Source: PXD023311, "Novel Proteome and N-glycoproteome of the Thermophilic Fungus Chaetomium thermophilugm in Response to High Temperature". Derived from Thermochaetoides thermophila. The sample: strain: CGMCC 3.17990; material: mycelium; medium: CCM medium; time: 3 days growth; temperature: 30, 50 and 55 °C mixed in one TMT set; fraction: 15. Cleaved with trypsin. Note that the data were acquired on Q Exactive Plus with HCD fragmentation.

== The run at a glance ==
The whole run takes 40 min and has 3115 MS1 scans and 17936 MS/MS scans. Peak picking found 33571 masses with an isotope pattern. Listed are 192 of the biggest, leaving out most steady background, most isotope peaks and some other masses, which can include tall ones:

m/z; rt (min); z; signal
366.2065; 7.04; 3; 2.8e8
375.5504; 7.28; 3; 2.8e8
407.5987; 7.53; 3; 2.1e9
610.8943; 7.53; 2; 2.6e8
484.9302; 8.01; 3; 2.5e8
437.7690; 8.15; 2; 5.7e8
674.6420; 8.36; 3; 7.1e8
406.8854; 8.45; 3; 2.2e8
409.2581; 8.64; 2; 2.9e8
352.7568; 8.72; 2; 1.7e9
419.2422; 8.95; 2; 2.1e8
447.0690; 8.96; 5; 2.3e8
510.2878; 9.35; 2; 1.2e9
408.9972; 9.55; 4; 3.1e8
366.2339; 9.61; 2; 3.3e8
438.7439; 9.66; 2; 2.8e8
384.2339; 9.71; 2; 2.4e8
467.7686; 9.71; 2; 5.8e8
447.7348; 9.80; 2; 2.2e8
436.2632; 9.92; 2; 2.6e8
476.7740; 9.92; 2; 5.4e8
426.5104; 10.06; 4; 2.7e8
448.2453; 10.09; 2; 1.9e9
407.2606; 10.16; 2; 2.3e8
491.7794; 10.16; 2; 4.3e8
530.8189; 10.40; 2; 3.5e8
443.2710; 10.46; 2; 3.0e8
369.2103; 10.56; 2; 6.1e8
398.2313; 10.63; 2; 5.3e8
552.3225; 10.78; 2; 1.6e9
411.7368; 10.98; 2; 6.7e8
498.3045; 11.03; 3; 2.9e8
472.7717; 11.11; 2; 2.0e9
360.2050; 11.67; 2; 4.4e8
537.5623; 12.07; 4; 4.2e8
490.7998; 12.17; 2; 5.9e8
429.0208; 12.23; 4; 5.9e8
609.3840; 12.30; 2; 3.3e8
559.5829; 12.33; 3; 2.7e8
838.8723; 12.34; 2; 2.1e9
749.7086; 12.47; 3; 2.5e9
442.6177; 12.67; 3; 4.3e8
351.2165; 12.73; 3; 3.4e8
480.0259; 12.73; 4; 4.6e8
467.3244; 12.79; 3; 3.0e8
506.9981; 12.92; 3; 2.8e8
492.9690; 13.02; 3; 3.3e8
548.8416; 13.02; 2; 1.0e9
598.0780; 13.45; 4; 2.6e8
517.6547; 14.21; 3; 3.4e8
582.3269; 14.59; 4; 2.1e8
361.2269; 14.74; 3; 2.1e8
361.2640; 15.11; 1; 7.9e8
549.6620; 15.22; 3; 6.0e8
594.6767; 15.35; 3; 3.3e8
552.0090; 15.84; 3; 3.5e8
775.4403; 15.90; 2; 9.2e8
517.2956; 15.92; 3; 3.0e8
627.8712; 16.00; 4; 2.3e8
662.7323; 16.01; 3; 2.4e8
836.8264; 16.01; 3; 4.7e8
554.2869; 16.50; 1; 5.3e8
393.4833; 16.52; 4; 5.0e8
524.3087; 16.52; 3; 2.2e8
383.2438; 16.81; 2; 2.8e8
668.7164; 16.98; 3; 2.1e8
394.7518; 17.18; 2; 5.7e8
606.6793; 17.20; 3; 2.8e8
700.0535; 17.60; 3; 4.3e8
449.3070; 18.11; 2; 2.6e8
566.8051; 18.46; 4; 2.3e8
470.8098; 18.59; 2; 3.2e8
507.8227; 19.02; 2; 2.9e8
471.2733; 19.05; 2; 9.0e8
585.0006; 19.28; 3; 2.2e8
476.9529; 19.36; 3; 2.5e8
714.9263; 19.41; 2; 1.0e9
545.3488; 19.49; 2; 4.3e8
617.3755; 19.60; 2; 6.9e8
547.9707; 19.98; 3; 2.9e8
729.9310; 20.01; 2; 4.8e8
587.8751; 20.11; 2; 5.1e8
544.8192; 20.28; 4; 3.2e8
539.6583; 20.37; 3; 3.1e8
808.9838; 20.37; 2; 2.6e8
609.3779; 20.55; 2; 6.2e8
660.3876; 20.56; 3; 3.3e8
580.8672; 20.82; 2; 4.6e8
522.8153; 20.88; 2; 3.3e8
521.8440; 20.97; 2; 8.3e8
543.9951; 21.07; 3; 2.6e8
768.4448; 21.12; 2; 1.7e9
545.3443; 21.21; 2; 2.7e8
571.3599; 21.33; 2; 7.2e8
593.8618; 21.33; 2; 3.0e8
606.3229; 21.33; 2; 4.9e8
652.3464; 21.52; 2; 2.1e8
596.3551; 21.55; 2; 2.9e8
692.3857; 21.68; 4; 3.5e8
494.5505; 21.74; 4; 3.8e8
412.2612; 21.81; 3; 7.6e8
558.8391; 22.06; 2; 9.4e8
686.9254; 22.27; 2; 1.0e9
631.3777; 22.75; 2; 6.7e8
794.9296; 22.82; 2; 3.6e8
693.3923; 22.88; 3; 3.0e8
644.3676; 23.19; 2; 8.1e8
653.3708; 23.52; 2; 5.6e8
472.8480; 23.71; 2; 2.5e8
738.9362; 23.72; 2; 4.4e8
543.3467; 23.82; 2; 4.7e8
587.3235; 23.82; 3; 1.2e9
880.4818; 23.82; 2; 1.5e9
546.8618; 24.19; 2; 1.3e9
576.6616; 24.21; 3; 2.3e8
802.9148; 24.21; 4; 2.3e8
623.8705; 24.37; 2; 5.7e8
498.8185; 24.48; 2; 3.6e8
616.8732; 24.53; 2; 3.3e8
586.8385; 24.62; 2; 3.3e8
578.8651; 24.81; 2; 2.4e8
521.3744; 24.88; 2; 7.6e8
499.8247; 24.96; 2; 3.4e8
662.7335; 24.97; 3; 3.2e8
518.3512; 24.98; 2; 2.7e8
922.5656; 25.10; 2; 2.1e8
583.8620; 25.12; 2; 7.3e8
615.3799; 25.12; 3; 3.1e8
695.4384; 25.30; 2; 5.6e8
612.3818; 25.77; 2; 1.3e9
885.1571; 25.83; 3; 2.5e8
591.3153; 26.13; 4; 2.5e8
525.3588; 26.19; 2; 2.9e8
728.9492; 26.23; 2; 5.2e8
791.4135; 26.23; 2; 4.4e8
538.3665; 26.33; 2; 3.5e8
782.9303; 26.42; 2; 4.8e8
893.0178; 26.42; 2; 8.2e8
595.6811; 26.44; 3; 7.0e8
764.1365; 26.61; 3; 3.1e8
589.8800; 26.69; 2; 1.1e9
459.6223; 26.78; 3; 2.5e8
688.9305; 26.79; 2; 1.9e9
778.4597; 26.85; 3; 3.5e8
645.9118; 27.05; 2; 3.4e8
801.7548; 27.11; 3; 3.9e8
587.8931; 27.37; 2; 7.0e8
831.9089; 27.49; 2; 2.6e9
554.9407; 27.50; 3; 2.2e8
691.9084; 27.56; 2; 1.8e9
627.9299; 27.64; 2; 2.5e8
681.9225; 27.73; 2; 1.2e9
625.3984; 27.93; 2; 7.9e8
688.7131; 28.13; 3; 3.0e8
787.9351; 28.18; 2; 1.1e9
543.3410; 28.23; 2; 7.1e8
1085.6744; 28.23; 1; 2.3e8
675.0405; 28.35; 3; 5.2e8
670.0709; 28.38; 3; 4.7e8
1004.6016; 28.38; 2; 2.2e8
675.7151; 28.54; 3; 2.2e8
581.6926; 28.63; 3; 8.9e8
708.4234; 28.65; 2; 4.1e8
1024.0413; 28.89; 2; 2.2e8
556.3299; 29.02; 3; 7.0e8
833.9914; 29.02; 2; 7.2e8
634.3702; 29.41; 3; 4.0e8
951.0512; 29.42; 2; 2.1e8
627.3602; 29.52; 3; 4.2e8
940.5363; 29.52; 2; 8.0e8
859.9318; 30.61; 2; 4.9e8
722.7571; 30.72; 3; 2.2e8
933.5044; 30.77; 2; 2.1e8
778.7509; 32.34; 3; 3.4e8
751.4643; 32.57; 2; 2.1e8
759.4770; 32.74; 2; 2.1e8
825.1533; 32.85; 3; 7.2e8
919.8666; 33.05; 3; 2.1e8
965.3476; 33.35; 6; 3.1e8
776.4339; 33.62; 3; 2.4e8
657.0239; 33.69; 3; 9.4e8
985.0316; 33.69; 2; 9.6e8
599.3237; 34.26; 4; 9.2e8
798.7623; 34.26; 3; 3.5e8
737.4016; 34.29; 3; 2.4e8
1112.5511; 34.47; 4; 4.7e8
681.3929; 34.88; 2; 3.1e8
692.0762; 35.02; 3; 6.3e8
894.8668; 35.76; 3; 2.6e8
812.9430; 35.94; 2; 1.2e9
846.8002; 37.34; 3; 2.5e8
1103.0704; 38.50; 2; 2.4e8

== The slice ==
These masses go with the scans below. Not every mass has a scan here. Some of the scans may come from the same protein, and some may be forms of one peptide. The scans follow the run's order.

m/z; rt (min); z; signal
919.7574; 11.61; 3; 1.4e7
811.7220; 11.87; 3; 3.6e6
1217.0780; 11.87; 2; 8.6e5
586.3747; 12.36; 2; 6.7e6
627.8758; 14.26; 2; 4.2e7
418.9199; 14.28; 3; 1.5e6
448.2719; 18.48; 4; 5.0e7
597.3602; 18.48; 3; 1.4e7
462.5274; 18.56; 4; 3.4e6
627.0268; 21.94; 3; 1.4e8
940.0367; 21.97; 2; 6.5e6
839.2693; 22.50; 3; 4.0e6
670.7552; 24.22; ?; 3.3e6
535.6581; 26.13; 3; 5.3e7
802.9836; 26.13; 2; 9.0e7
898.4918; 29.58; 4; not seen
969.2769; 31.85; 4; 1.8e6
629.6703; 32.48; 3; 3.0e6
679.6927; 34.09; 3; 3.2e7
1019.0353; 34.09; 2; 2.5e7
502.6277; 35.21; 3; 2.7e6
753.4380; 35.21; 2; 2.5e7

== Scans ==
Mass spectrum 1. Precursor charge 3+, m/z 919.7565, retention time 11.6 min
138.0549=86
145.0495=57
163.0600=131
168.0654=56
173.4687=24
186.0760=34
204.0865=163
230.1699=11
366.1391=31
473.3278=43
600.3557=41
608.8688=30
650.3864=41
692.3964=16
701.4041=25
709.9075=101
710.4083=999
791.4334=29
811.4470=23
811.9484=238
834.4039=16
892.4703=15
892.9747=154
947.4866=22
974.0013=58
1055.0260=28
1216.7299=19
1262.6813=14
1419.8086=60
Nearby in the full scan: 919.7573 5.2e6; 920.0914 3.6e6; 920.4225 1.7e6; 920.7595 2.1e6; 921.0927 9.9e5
Matches: none found

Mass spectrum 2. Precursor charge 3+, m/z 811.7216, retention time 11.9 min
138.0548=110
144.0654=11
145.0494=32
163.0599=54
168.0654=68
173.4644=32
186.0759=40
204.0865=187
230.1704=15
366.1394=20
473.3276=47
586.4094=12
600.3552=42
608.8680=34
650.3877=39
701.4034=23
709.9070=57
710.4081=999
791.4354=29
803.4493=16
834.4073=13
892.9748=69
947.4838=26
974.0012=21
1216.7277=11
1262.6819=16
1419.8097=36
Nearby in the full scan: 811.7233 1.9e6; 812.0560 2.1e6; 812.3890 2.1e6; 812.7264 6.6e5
Matches:
#1 (+229.16)-N(+1216.42)GTELPK(+229.16), 90%
From: Serine-type endopeptidase-like protein (CTHT_0039850, G0S8P3, Chaetomium thermophilum)
Peaks accounted for:
710.4081  Y1 2+
204.0865  HexNAc oxonium
138.0548  HexNAc fragment oxonium
892.9748  Y3 2+
168.0654  HexNAc-2H2O oxonium
473.3276  y2
186.0759  HexNAc-H2O oxonium
1419.8097  Y1
608.8680  Y0 2+
974.0012  Y4 2+
366.1394  HexHexNAc oxonium
230.1704  cleaved tag
586.4094  y3
1216.7277  Y0
144.0654  HexNAc fragment oxonium

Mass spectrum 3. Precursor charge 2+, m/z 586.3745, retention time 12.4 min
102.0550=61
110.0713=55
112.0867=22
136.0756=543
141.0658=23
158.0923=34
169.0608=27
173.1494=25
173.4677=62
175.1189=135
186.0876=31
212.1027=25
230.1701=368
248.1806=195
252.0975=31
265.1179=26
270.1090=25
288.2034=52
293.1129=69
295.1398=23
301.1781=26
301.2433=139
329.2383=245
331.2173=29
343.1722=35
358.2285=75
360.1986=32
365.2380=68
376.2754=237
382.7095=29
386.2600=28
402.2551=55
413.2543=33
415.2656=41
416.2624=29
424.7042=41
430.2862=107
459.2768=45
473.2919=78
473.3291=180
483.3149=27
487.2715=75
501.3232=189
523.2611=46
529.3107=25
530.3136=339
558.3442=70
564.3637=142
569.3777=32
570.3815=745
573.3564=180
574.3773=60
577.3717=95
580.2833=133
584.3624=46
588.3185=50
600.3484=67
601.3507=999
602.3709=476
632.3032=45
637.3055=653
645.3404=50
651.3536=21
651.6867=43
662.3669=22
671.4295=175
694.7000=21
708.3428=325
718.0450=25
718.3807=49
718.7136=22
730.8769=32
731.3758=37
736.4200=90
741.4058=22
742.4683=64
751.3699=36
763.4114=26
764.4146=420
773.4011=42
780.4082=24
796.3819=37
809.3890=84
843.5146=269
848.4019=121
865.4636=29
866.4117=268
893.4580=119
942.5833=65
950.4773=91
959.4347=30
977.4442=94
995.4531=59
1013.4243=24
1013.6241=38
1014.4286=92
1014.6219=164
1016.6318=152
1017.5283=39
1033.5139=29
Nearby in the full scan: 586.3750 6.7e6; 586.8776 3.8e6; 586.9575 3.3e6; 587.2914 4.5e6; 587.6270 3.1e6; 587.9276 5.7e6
Matches:
#1 (+229.16)-VTATPPK(+229.16), 99%
From: Serine-type endopeptidase-like protein (CTHT_0039850, G0S8P3, Chaetomium thermophilum)
Peaks accounted for:
570.3815  y3
602.3709  b4
230.1701  cleaved tag
843.5146  y6
329.2383  b1
376.2754  y1
501.3232  b3
473.3291  y2
671.4295  y4
301.2433  a1
430.2862  b2
577.3717  precursor-H2O 2+
742.4683  y5
574.3773  a4
584.3624  b4-H2O
413.2543  y6-H2O 2+
483.3149  b3-H2O
Apparently also in the isolation window: (+229.16)-TAAGAYEGTAGGYNAR (3+), giving y1 175.1189, y3 360.1986, b2 402.2551, b3 473.2919, y4 523.2611, b4 530.3136, y5 580.2833, b5 601.3507, y6 637.3055, y7 708.3428, b6 764.4146, y8 809.3890, y9 866.4117, b7 893.4580, b8 950.4773, y10 995.4531

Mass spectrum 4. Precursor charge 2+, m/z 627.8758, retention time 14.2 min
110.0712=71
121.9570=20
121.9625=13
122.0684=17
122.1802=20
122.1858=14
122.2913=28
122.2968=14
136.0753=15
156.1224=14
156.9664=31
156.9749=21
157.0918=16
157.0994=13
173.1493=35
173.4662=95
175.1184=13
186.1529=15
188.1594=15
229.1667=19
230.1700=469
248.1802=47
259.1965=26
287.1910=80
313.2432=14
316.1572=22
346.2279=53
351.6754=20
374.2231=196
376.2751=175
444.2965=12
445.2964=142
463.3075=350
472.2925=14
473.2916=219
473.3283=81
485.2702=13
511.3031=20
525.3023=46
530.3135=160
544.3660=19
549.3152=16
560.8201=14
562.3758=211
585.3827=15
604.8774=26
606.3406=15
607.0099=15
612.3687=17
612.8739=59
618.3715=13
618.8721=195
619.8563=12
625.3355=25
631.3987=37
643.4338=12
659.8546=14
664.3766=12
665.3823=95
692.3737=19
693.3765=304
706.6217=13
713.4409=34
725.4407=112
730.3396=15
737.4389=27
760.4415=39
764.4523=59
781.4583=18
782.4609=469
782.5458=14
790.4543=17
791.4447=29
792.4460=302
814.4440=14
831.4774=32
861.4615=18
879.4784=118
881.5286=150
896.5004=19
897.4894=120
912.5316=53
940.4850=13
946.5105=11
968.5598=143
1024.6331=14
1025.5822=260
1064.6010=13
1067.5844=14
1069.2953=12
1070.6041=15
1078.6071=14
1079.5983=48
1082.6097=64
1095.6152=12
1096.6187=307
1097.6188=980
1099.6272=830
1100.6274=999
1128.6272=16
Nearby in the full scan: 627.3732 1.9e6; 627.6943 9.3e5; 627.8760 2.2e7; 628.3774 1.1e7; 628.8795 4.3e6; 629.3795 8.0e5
Matches:
#1 (+229.16)-GSVGYVSK(+229.16), 99%
From: ATP citrate synthase (CTHT_0015950, G0S246, Chaetomium thermophilum)
Peaks accounted for:
782.4609  y5
230.1700  cleaved tag
463.3075  y2
693.3765  b5
792.4460  b6
473.2916  b3
562.3758  y3
374.2231  b2
618.8721  precursor-H2O 2+
376.2751  y1
530.3135  b4
881.5286  y6
968.5598  y7
445.2964  a3
879.4784  b7
725.4407  y4
665.3823  a5
287.1910  b1
764.4523  y5-H2O
346.2279  a2
259.1965  a1
544.3660  y3-H2O
861.4615  b7-H2O
136.0753  imm. Y

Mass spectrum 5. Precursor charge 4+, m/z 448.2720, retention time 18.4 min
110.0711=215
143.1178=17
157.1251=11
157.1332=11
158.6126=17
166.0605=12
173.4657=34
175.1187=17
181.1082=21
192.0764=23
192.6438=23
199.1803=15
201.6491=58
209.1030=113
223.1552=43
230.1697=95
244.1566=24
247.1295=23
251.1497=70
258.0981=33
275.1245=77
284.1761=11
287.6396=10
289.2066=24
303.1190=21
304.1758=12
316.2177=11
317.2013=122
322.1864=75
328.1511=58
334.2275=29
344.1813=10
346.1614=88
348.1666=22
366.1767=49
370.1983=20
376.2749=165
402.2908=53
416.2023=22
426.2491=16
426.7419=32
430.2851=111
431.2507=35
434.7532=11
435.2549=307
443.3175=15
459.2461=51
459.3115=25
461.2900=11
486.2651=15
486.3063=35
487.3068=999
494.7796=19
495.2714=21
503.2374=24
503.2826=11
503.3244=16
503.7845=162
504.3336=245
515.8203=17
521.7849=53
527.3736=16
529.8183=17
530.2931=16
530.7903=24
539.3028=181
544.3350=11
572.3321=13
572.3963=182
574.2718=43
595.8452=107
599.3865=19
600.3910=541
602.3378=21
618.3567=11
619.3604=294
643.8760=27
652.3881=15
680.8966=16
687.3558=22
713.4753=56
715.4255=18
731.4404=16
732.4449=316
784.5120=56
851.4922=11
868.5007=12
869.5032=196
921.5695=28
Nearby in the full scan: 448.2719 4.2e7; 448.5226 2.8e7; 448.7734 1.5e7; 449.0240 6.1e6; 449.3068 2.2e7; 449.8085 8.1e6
Matches:
#1 (+229.16)-SIGLIAHHLDQK(+229.16), 99%
From: ATP citrate synthase (CTHT_0015950, G0S246, Chaetomium thermophilum)
Peaks accounted for:
487.3068  b3
600.3910  b4
732.4449  y4
435.2549  y5 2+
619.3604  y3
504.3336  y2
110.0711  imm. H
869.5032  y5
572.3963  a4
539.3028  y7 2+
376.2749  y1
503.7845  y6 2+
317.2013  b1
209.1030  int AH
430.2851  b2
595.8452  y8 2+
230.1697  cleaved tag
346.1614  int AHH
275.1245  int HH
322.1864  int IAH
251.1497  int HL
713.4753  b5
784.5120  b6
402.2908  a2
459.2461  int IAHH
366.1767  int HLD
223.1552  int HL-CO
426.7419  y5-NH3 2+
921.5695  b7
643.8760  b10 2+
459.3115  a3
503.2374  int HHLD
530.7903  y7-NH3 2+
289.2066  a1
244.1566  y2-NH3 2+
247.1295  int HH-CO
181.1082  int AH-CO
602.3378  y3-NH3
495.2714  y6-NH3 2+
494.7796  y6-H2O 2+
529.8183  b8 2+
426.2491  y5-H2O 2+
680.8966  y10 2+
530.2931  y7-H2O 2+
652.3881  y9 2+
461.2900  b7 2+
851.4922  y5-H2O

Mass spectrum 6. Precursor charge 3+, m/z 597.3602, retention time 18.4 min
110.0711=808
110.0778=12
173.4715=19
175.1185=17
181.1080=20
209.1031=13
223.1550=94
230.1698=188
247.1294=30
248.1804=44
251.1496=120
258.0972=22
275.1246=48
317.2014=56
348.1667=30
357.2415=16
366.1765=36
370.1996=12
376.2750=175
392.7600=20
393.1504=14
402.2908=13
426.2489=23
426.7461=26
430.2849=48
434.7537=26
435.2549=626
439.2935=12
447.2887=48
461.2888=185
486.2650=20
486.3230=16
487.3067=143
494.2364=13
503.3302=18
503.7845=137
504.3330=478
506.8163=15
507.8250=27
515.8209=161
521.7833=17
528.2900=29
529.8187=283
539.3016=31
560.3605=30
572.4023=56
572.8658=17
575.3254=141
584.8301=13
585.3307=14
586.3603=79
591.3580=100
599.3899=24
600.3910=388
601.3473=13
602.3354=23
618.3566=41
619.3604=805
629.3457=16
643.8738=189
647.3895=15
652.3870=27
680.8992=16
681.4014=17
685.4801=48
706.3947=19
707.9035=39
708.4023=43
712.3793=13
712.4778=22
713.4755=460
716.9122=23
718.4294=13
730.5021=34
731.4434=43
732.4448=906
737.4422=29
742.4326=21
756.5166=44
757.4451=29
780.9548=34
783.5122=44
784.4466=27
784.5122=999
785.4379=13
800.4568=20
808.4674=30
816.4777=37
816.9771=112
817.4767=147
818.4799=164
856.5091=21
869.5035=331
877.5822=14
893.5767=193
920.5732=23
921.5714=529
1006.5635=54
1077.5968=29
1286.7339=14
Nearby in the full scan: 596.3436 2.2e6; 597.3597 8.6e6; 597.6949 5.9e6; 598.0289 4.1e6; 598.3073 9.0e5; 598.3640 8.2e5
Same neutral mass as scan 5, in a different charge state and at about the same time. Shared peaks include that scan's y3, y4, y5, y5 2+, y6 2+, y7 2+, y9 2+ and y10 2+.
Matches:
#1 (+229.16)-SIGLIAHHLDQK(+229.16), 99%
From: ATP citrate synthase (CTHT_0015950, G0S246, Chaetomium thermophilum)
Peaks accounted for:
784.5122  b6
732.4448  y4
110.0711  imm. H
619.3604  y3
435.2549  y5 2+
921.5714  b7
504.3330  y2
713.4755  b5
600.3910  b4
869.5035  y5
529.8187  b8 2+
893.5767  a7
643.8738  b10 2+
230.1698  cleaved tag
461.2888  b7 2+
376.2750  y1
487.3067  b3
503.7845  y6 2+
251.1496  int HL
591.3580  precursor-H2O 3+
223.1550  int HL-CO
586.3603  b9 2+
317.2014  b1
1006.5635  y6
430.2849  b2
275.1246  int HH
685.4801  a5
756.5166  a6
708.4023  b11 2+ M+1
707.9035  b11 2+
366.1765  int HLD
539.3016  y7 2+
247.1294  int HH-CO
1077.5968  y7
737.4422  y11 2+
652.3870  y9 2+
426.7461  y5-NH3 2+
426.2489  y5-H2O 2+
602.3354  y3-NH3
181.1080  int AH-CO
681.4014  y10 2+ M+1
486.3230  y2-H2O
680.8992  y10 2+
1286.7339  b10
209.1031  int AH
402.2908  a2
601.3473  y3-H2O
494.2364  int HLDQ

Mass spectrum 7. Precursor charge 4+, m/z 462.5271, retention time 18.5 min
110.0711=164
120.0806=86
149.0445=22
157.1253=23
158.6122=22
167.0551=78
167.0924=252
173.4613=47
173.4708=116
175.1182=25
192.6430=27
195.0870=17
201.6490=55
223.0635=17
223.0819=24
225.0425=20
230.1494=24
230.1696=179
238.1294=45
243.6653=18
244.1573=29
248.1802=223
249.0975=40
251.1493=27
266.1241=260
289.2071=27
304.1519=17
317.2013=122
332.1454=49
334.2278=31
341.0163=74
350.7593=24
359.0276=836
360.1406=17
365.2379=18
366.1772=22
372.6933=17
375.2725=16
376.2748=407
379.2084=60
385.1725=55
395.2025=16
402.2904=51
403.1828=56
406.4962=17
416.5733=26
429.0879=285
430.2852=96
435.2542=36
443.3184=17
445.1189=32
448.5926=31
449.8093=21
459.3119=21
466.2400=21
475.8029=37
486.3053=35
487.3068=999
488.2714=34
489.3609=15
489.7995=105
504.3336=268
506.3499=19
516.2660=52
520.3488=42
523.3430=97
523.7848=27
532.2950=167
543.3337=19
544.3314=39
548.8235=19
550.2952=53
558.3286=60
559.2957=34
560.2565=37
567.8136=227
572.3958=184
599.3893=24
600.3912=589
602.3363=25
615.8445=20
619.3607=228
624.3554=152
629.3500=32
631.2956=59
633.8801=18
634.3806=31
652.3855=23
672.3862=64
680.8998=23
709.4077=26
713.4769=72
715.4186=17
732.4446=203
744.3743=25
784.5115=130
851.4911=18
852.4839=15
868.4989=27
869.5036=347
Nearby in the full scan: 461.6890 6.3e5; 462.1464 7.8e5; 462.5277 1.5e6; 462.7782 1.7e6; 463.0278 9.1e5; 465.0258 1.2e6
Compared with scan 5, the neutral mass is about 57.02 Da heavier. Shared peaks include scan 5's b5, b6, y1, y2, y3, y4, y5 and y5 2+. Shifted by that mass, divided by the ion's charge: scan 5's b7 2+ to 489.7995, b8 2+ to 558.3286, b10 2+ to 672.3862, y6 2+ to 532.2950, y7 2+ to 567.8136.
Matches:
#1 (+229.16)-SIGLIAH(+57.02)HLDQK(+229.16), 90%
From: ATP citrate synthase (CTHT_0015950, G0S246, Chaetomium thermophilum)
Peaks accounted for:
487.3068  b3
600.3912  b4
376.2748  y1
869.5036  y5
504.3336  y2
266.1241  int AH(+57.02)
619.3607  y3
567.8136  y7 2+
732.4446  y4
572.3958  a4
230.1696  cleaved tag
532.2950  y6 2+
110.0711  imm. H
624.3554  y8 2+
784.5115  b6
317.2013  b1
489.7995  b7 2+
430.2852  b2
713.4769  b5
672.3862  b10 2+
379.2084  int IAH(+57.02)
558.3286  b8 2+
403.1828  int AH(+57.02)H
516.2660  int IAH(+57.02)H
402.2904  a2
332.1454  int H(+57.02)H
238.1294  int AH(+57.02)-CO
560.2565  int H(+57.02)HLD
435.2542  y5 2+
559.2957  y7-NH3 2+
448.5926  b10 3+
244.1573  y2-NH3 2+
289.2071  a1
523.7848  y6-NH3 2+
251.1493  int HL
416.5733  y8 3+
709.4077  y10 2+
602.3363  y3-NH3
680.8998  y9 2+
366.1772  int HLD
459.3119  a3
615.8445  y8-NH3 2+
851.4911  y5-H2O
304.1519  int H(+57.02)H-CO
715.4186  y4-NH3
852.4839  y5-NH3

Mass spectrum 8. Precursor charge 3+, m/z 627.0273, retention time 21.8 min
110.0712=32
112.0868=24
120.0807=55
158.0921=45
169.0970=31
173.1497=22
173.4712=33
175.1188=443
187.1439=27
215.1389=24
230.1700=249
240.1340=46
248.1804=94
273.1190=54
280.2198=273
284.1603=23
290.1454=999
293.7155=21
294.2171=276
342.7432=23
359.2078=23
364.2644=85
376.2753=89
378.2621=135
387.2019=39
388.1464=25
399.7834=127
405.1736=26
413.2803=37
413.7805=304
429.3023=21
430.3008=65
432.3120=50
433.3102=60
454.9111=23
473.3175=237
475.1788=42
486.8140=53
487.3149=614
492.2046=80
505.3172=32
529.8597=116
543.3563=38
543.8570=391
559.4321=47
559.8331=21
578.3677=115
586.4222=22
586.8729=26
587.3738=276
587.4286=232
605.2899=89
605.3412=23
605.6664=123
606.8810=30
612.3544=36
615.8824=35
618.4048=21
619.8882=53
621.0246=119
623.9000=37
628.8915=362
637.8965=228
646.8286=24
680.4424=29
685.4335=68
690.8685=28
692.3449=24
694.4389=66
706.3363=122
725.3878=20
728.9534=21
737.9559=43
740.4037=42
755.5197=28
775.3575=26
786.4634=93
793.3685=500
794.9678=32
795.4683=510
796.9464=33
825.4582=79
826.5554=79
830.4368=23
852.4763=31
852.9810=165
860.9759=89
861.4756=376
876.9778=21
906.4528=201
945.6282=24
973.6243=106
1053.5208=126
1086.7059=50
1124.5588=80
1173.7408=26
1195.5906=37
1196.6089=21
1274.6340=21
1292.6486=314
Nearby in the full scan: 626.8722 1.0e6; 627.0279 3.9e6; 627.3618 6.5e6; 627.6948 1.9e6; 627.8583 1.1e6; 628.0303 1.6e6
Matches:
#1 (+229.16)-K(+229.16)PAAFISTISDDR, 99%
From: ATP citrate synthase (CTHT_0015950, G0S246, Chaetomium thermophilum)
Peaks accounted for:
290.1454  y2
487.3149  b5 2+
795.4683  b11 2+
793.3685  y7
175.1188  y1
543.8570  b6 2+
628.8915  b8-H2O 2+
1292.6486  y12
413.7805  b4 2+
294.2171  b1 2+
587.3738  b7 2+
230.1700  cleaved tag
587.4286  b1
637.8965  b8 2+
906.4528  y8
852.9810  b12 2+
378.2621  b3 2+
1053.5208  y9
706.3363  y6
621.0246  precursor-H2O 3+
578.3677  b7-H2O 2+
973.6243  b5
786.4634  b11-H2O 2+
605.2899  y5
1124.5588  y10
492.2046  y4
826.5554  b4
685.4335  b9-H2O 2+
694.4389  b9 2+
120.0807  imm. F
273.1190  y2-NH3
1086.7059  b6
559.4321  a1
240.1340  int PAA
158.0921  y1-NH3
737.9559  b10 2+
475.1788  y4-NH3
387.2019  int PAAF
1195.5906  y11
169.0970  int PA
755.5197  b3
187.1439  int TI-CO
405.1736  y3
775.3575  y7-H2O
1173.7408  b7
388.1464  y3-NH3
112.0868  imm. R-NH3
215.1389  int TI
646.8286  y12 2+
945.6282  a5
342.7432  b2 2+
728.9534  b10-H2O 2+
1274.6340  y12-H2O

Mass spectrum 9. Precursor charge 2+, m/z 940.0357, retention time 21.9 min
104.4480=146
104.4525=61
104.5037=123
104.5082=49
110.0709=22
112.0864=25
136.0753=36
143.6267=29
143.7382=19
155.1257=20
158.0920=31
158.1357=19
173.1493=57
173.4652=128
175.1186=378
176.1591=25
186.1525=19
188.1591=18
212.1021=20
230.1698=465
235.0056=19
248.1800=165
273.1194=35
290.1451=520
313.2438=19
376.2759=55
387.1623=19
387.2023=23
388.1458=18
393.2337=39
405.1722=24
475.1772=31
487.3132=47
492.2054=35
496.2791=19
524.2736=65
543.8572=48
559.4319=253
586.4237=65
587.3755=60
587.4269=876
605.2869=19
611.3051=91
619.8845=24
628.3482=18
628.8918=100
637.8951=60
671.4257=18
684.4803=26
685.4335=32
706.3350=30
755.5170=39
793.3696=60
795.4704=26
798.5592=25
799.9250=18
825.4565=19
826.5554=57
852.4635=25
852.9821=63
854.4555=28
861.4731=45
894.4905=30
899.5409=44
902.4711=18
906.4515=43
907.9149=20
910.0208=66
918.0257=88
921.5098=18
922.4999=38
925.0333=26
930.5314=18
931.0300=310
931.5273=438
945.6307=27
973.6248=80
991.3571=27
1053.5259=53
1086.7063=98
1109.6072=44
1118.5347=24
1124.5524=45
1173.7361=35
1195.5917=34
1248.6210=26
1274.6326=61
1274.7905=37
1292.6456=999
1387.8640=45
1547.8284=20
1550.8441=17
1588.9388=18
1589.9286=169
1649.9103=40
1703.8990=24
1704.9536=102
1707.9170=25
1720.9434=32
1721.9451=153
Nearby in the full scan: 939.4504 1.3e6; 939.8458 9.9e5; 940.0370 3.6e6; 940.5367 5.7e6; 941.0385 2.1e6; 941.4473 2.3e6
Same neutral mass as scan 8, in a different charge state and at about the same time. Shared peaks include scan 8's y5, y6, y7, y8, y9, y10, y11 and y12.
Matches:
#1 (+229.16)-K(+229.16)PAAFISTISDDR, 99%
From: ATP citrate synthase (CTHT_0015950, G0S246, Chaetomium thermophilum)
Peaks accounted for:
1292.6456  y12
587.4269  b1
290.1451  y2
230.1698  cleaved tag
931.5273  precursor-NH3 2+
175.1186  y1
931.0300  precursor-H2O 2+
559.4319  a1
1589.9286  b11
1704.9536  b12
628.8918  b8-H2O 2+
1086.7063  b6
973.6248  b5
852.9821  b12 2+
1274.6326  y12-H2O
587.3755  b7 2+
793.3696  y7
637.8951  b8 2+
826.5554  b4
1053.5259  y9
543.8572  b6 2+
1124.5524  y10
1387.8640  b9
906.4515  y8
755.5170  b3
1274.7905  b8
273.1194  y2-NH3
492.2054  y4
1173.7361  b7
1195.5917  y11
685.4335  b9-H2O 2+
158.0920  y1-NH3
475.1772  y4-NH3
706.3350  y6
945.6307  a5
684.4803  b2
795.4704  b11 2+
112.0864  imm. R-NH3
798.5592  a4
405.1722  y3
387.2023  int PAAF
387.1623  y3-H2O
605.2869  y5
388.1458  y3-NH3

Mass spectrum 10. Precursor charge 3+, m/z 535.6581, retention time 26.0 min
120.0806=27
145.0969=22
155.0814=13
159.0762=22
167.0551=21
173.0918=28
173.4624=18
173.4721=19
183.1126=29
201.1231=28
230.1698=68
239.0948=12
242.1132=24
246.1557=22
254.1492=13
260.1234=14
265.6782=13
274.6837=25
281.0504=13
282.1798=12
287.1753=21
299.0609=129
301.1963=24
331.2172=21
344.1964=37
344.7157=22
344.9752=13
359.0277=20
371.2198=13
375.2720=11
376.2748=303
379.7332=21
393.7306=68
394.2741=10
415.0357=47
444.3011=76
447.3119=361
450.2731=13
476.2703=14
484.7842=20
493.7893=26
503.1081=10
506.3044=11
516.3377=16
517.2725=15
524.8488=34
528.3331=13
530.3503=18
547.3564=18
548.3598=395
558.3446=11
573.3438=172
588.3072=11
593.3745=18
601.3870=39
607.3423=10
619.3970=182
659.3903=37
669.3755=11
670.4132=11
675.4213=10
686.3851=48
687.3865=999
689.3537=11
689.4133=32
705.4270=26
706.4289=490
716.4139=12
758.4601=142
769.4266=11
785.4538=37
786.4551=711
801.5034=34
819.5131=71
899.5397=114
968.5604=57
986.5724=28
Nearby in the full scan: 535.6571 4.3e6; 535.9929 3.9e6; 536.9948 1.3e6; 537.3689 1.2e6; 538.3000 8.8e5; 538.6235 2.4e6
Matches:
#1 (+229.16)-TLENVLSATAK(+229.16), 99%
From: Serine-type endopeptidase-like protein (CTHT_0039850, G0S8P3, Chaetomium thermophilum)
Peaks accounted for:
687.3865  b4
786.4551  b5
706.4289  y5
548.3598  y3
447.3119  y2
376.2748  y1
619.3970  y4
573.3438  b3
758.4601  a5
899.5397  b6
444.3011  b2
819.5131  y6
230.1698  cleaved tag
968.5604  b7-H2O
601.3870  y4-H2O
659.3903  a4
801.5034  y6-H2O
183.1126  int LS-H2O
173.0918  int AT
986.5724  b7
201.1231  int LS
274.6837  y3 2+
301.1963  y4-H2O 2+
242.1132  int SAT-H2O
344.7157  y5-H2O 2+
159.0762  int SA
145.0969  int AT-CO
331.2172  b1
530.3503  y3-H2O
260.1234  int SAT
155.0814  int AT-H2O
265.6782  y3-H2O 2+
769.4266  b5-NH3
669.3755  b4-H2O

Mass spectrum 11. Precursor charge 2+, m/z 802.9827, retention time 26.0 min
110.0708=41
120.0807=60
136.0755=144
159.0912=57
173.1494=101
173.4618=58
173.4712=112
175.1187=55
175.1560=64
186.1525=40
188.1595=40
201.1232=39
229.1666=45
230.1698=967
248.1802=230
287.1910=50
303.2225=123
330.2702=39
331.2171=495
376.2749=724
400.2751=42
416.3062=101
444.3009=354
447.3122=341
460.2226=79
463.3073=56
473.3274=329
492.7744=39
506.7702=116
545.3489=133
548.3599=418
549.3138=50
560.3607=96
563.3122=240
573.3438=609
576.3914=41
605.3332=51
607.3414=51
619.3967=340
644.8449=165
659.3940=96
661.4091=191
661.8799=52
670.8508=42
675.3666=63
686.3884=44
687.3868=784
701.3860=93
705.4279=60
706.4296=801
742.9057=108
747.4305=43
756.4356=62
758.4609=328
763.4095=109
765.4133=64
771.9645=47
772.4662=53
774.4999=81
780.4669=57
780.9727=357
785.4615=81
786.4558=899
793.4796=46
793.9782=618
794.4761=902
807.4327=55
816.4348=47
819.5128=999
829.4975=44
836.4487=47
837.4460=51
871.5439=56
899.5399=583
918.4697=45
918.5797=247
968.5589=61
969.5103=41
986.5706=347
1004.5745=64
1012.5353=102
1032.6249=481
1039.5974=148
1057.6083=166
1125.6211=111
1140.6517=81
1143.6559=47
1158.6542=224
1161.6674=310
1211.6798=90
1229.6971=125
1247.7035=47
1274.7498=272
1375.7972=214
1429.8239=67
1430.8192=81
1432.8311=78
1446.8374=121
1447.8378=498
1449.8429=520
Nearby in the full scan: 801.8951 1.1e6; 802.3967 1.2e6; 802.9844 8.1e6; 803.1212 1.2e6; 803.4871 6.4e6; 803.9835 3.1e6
Same neutral mass as scan 10, at another charge and at about the same time. The peaks in common include scan 10's b6, b7, y1, y2, y3, y4, y5 and y6.
Matches:
#1 (+229.16)-TLENVLSATAK(+229.16), 99%
From: Serine-type endopeptidase-like protein (CTHT_0039850, G0S8P3, Chaetomium thermophilum)
Peaks accounted for:
819.5128  y6
230.1698  cleaved tag
794.4761  precursor-NH3 2+
786.4558  b5
706.4296  y5
687.3868  b4
376.2749  y1
793.9782  precursor-H2O 2+
573.3438  b3
899.5399  b6
331.2171  b1
1032.6249  y8
548.3599  y3
444.3009  b2
986.5706  b7
447.3122  y2
619.3967  y4
758.4609  a5
1161.6674  y9
1274.7498  y10
918.5797  y7
1158.6542  b9
1057.6083  b8
1039.5974  b8-H2O
545.3489  a3
1229.6971  b10
303.2225  a1
416.3062  a2
659.3940  a4
1211.6798  b10-H2O
1140.6517  b9-H2O
968.5589  b7-H2O
871.5439  a6
1143.6559  y9-H2O
201.1232  int LS

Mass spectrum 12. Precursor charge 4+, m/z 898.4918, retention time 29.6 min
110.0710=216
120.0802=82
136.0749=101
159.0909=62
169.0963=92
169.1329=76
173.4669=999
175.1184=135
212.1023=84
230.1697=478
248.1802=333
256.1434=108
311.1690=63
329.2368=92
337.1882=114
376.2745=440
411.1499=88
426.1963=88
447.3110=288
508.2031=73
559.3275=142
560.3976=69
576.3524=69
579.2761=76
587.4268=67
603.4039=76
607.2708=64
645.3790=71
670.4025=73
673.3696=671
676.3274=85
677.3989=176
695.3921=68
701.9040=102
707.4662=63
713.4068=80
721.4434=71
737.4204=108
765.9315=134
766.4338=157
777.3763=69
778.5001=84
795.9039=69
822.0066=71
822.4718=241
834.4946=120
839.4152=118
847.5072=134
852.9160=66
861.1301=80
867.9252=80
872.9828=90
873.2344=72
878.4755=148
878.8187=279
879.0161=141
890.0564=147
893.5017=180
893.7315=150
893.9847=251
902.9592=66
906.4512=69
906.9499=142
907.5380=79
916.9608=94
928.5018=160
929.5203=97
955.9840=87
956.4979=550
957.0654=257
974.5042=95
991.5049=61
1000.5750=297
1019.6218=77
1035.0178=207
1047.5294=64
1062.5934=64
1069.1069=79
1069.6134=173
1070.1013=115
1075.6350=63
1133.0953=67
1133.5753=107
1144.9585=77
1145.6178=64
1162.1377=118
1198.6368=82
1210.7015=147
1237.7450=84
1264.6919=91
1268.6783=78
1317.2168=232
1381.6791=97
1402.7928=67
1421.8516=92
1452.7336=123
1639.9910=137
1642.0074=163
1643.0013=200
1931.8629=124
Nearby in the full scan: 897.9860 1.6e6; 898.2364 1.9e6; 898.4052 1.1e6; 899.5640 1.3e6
Matches: not identified
Some peaks fit a peptide that may have been co-isolated: (+229.16)-K(+229.16)GVFEAFLAK(+229.16) (2+), giving y1 376.2745, y2 447.3110, y3 560.3976, y4 707.4662, y5 778.5001, y9 1210.7015, b9 1421.8516

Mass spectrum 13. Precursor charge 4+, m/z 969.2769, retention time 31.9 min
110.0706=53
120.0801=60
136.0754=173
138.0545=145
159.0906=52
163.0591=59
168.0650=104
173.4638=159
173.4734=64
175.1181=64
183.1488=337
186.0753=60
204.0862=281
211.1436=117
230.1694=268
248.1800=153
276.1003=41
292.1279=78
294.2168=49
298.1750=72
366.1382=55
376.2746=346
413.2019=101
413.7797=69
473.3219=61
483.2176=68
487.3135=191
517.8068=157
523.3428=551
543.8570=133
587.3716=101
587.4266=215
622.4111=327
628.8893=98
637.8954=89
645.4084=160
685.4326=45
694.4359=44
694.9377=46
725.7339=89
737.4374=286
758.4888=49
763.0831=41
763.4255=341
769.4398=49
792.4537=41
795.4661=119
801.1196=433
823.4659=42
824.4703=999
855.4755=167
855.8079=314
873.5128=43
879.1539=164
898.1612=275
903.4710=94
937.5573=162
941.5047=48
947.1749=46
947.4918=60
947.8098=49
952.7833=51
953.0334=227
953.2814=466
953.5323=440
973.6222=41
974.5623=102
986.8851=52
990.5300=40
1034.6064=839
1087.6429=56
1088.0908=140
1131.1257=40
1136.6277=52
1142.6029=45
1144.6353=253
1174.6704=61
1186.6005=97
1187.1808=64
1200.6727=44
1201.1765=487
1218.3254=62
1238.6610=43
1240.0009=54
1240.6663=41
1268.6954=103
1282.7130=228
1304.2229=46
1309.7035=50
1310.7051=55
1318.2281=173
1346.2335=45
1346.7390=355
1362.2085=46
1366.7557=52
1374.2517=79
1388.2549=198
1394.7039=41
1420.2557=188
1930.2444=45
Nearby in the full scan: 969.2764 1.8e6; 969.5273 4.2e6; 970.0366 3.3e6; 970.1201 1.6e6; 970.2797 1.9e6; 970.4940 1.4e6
Matches:
#1 (+229.16)-K(+229.16)PAAFISTISDDRGQELLYAGM(+15.99)PISDVFK(+229.16) selected as M+1, 99%
From: ATP citrate synthase (CTHT_0015950, G0S246, Chaetomium thermophilum)
Peaks accounted for:
824.4703  y5
1034.6064  y7
523.3428  y2
1201.1765  b18 2+
953.2814  precursor-CH4SO 4+ M+1
953.5323  precursor-CH4SO 4+ M+2
801.1196  b18 3+
1346.7390  b21 2+
376.2746  y1
763.4255  b17 3+
183.1488  int PI-CO
622.4111  y3
855.8079  b19 3+ M+1
737.4374  y4
898.1612  b21 3+
230.1694  cleaved tag
1144.6353  b17 2+
1282.7130  b19 2+
953.0334  precursor-CH4SO 4+
587.4266  b1
487.3135  b5 2+
1420.2557  b22 2+
136.0754  imm. Y
1318.2281  b20 2+
855.4755  b19 3+
879.1539  b20 3+
937.5573  y6
517.8068  y7 2+
1088.0908  b16 2+
543.8570  b6 2+
795.4661  b11 2+
211.1436  int PI
413.2019  int PISD
587.3716  b7 2+
628.8893  b8-H2O 2+
725.7339  b16 3+
637.8954  b8 2+
292.1279  int YAG
298.1750  int PIS
413.7797  b4 2+
1174.6704  y9-CH4SO
120.0801  imm. F
1310.7051  y10 M+1
1309.7035  y10
294.2168  b1 2+
947.1749  b22 3+
694.9377  b9 2+ M+1
685.4326  b9-H2O 2+
1142.6029  y18 2+
694.4359  b9 2+
1238.6610  y9
973.6222  b5
276.1003  int AGM(+15.99)

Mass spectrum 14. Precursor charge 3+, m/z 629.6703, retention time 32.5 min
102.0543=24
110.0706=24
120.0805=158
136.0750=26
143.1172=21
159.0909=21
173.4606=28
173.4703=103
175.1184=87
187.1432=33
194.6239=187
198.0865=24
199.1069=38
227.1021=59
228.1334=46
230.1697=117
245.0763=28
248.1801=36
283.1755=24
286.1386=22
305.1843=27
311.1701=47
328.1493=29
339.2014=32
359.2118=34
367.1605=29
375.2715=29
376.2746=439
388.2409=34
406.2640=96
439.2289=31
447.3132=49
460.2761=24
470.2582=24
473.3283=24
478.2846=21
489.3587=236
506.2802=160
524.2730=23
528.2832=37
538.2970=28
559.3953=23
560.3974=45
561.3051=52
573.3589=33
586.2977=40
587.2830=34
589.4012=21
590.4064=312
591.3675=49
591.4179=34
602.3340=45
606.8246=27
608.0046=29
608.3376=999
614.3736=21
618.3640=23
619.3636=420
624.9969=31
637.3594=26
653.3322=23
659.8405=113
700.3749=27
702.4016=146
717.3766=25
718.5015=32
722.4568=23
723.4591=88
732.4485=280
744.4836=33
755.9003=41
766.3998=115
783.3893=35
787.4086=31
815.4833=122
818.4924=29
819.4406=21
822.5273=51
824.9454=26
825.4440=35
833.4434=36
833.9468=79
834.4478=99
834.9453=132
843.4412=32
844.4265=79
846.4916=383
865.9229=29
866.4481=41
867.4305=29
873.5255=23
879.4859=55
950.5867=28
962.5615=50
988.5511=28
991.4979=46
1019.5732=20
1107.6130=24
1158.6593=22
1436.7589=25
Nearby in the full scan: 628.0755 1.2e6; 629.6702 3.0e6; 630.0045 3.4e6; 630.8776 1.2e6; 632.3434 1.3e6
Matches:
#1 (+229.16)-M(+15.99)FIELFGSLTDGRR, 85%
From: Aldehyde-forming enzyme-like protein (CTHT_0050960, G0SD93, Chaetomium thermophilum)
Peaks accounted for:
608.3376  precursor-CH4SO 3+
194.6239  y3 2+
120.0805  imm. F
702.4016  b4-CH4SO
815.4833  b5-CH4SO
230.1697  cleaved tag
766.3998  b4
175.1184  y1
844.4265  y8-NH3
879.4859  b5
561.3051  y10 2+
991.4979  y9-NH3
755.9003  y13 2+
587.2830  y5-NH3
388.2409  y3
573.3589  b3-CH4SO
843.4412  y8-H2O
787.4086  y7-NH3
700.3749  y6-NH3
637.3594  b3
460.2761  b2-CH4SO
102.0543  imm. E
524.2730  b2
1019.5732  b7-CH4SO

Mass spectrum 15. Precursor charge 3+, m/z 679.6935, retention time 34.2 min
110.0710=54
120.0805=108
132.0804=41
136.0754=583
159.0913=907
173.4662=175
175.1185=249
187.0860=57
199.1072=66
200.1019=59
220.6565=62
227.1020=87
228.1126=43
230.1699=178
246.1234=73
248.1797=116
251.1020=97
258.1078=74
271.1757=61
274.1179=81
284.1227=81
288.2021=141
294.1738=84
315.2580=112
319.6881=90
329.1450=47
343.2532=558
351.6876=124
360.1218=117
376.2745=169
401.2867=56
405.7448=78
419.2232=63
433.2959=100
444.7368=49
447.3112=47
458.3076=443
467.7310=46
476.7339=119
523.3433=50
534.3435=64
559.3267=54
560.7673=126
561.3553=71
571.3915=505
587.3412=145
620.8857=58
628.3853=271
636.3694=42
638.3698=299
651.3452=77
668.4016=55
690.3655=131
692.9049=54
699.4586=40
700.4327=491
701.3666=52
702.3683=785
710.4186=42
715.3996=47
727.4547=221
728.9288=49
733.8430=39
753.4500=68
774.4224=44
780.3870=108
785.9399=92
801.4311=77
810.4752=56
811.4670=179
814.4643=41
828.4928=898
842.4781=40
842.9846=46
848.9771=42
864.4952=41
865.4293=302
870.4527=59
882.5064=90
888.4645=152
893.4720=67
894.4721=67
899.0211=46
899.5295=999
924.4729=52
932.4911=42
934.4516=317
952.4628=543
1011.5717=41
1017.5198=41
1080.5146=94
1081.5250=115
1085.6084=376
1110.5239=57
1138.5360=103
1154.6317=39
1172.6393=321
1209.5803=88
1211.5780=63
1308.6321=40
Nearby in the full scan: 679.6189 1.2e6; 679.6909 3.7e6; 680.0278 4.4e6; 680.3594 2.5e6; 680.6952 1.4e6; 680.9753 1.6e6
Matches:
#1 (+229.16)-IPM(+15.99)DYSWAQELGLIR, 99%
From: ATP citrate synthase (CTHT_0015950, G0S246, Chaetomium thermophilum)
Peaks accounted for:
899.5295  y8
159.0913  imm. W
828.4928  y7
702.3683  b4
136.0754  imm. Y
343.2532  b1
952.4628  b6
571.3915  y5
700.4327  y6
458.3076  y4
1085.6084  y9
1172.6393  y10
934.4516  b6-H2O
865.4293  b5
638.3698  b4-CH4SO
175.1185  y1
811.4670  y7-NH3
230.1699  cleaved tag
888.4645  b6-CH4SO
587.3412  b3
288.2021  y2
360.1218  int PM(+15.99)D
315.2580  a1
1138.5360  b7
251.1020  int YS
882.5064  y8-NH3
1209.5803  b8
274.1179  int SW
405.7448  y7-H2O 2+
801.4311  b5-CH4SO
258.1078  int QE
246.1234  int SW-CO
271.1757  y2-NH3
200.1019  int AQ
810.4752  y7-H2O
401.2867  y3
924.4729  a6
523.3433  b3-CH4SO
329.1450  int AQE
1154.6317  y10-H2O

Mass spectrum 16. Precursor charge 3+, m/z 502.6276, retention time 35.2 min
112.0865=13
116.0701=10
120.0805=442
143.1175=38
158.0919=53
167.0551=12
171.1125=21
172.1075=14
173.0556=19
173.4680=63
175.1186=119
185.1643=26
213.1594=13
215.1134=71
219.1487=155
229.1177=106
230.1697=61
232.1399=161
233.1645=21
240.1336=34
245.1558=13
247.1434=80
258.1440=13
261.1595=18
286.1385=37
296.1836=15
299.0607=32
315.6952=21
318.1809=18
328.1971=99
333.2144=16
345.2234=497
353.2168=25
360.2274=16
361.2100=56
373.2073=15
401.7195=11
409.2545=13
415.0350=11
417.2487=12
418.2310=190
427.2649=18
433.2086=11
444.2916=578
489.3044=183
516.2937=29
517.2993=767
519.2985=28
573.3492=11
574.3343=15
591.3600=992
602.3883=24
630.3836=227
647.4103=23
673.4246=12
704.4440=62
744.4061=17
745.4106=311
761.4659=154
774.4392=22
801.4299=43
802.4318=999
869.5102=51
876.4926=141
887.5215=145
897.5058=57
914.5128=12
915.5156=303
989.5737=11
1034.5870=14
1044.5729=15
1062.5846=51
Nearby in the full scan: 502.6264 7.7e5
Matches:
#1 (+229.16)-MGVLN(+0.98)GLFVLGR, 99%
From: ATP citrate synthase (CTHT_0015950, G0S246, Chaetomium thermophilum)
Peaks accounted for:
802.4318  b6
591.3600  y5
517.2993  b3
444.2916  y4
345.2234  y3
120.0805  imm. F
745.4106  b5
915.5156  b7
630.3836  b4
418.2310  b2
489.3044  a3
232.1399  y2
219.1487  int FV-CO
761.4659  y7
887.5215  a7
876.4926  y8
175.1186  y1
229.1177  int LN(+0.98)
328.1971  y3-NH3
247.1434  int FV
215.1134  y2-NH3
704.4440  y6
230.1697  cleaved tag
897.5058  b7-H2O
361.2100  b1
158.0919  y1-NH3
1062.5846  b8
143.1175  int GL-CO
286.1385  int LN(+0.98)G
185.1643  int VL-CO
602.3883  a4
774.4392  a6
233.1645  int LF-CO
171.1125  int GL
173.0556  int N(+0.98)G
427.2649  y4-NH3
318.1809  int GLF
261.1595  int LF
333.2144  a1
360.2274  int LFV
296.1836  y5 2+
1044.5729  b8-H2O
574.3343  y5-NH3
1034.5870  a8
213.1594  int VL
112.0865  imm. R-NH3
417.2487  int GLFV
989.5737  y9
433.2086  int N(+0.98)GLF

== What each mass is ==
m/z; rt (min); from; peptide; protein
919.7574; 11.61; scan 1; unlabelled; -
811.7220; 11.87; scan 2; (+229.16)-N(+1216.42)GTELPK(+229.16); Serine-type endopeptidase-like protein (G0S8P3)
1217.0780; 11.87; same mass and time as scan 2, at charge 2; (+229.16)-N(+1216.42)GTELPK(+229.16); Serine-type endopeptidase-like protein (G0S8P3)
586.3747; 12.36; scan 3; (+229.16)-VTATPPK(+229.16); Serine-type endopeptidase-like protein (G0S8P3)
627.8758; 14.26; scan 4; (+229.16)-GSVGYVSK(+229.16); ATP citrate synthase (G0S246)
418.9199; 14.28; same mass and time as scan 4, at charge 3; (+229.16)-GSVGYVSK(+229.16); ATP citrate synthase (G0S246)
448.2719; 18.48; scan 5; (+229.16)-SIGLIAHHLDQK(+229.16); ATP citrate synthase (G0S246)
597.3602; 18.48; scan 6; (+229.16)-SIGLIAHHLDQK(+229.16); ATP citrate synthase (G0S246)
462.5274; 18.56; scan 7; (+229.16)-SIGLIAH(+57.02)HLDQK(+229.16); ATP citrate synthase (G0S246)
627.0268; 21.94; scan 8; (+229.16)-K(+229.16)PAAFISTISDDR; ATP citrate synthase (G0S246)
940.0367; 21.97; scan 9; (+229.16)-K(+229.16)PAAFISTISDDR; ATP citrate synthase (G0S246)
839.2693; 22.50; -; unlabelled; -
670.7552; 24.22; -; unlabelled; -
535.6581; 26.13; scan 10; (+229.16)-TLENVLSATAK(+229.16); Serine-type endopeptidase-like protein (G0S8P3)
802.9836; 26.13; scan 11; (+229.16)-TLENVLSATAK(+229.16); Serine-type endopeptidase-like protein (G0S8P3)
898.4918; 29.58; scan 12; unlabelled; -
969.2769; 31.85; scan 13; (+229.16)-K(+229.16)PAAFISTISDDRGQELLYAGM(+15.99)PISDVFK(+229.16) selected as M+1; ATP citrate synthase (G0S246)
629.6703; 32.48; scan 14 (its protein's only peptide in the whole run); (+229.16)-M(+15.99)FIELFGSLTDGRR; Aldehyde-forming enzyme-like protein (G0SD93) (rests on one peptide)
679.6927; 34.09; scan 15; (+229.16)-IPM(+15.99)DYSWAQELGLIR; ATP citrate synthase (G0S246)
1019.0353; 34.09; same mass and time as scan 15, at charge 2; (+229.16)-IPM(+15.99)DYSWAQELGLIR; ATP citrate synthase (G0S246)
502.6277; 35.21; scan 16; (+229.16)-MGVLN(+0.98)GLFVLGR; ATP citrate synthase (G0S246)
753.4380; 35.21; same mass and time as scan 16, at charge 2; (+229.16)-MGVLN(+0.98)GLFVLGR; ATP citrate synthase (G0S246)

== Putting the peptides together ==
- Scans 2, 3, 10 and 11: 3 peptides of Serine-type endopeptidase-like protein (CTHT_0039850, G0S8P3, Chaetomium thermophilum). These scans cover residues 559-569, 693-699 and 780-786 of its 919 residues.
- Scans 4, 5, 6, 7, 8, 9, 13, 15 and 16: 6 peptides of ATP citrate synthase (CTHT_0015950, G0S246, Chaetomium thermophilum). These scans cover residues 200-207, 366-409 and 599-622 of its 659 residues.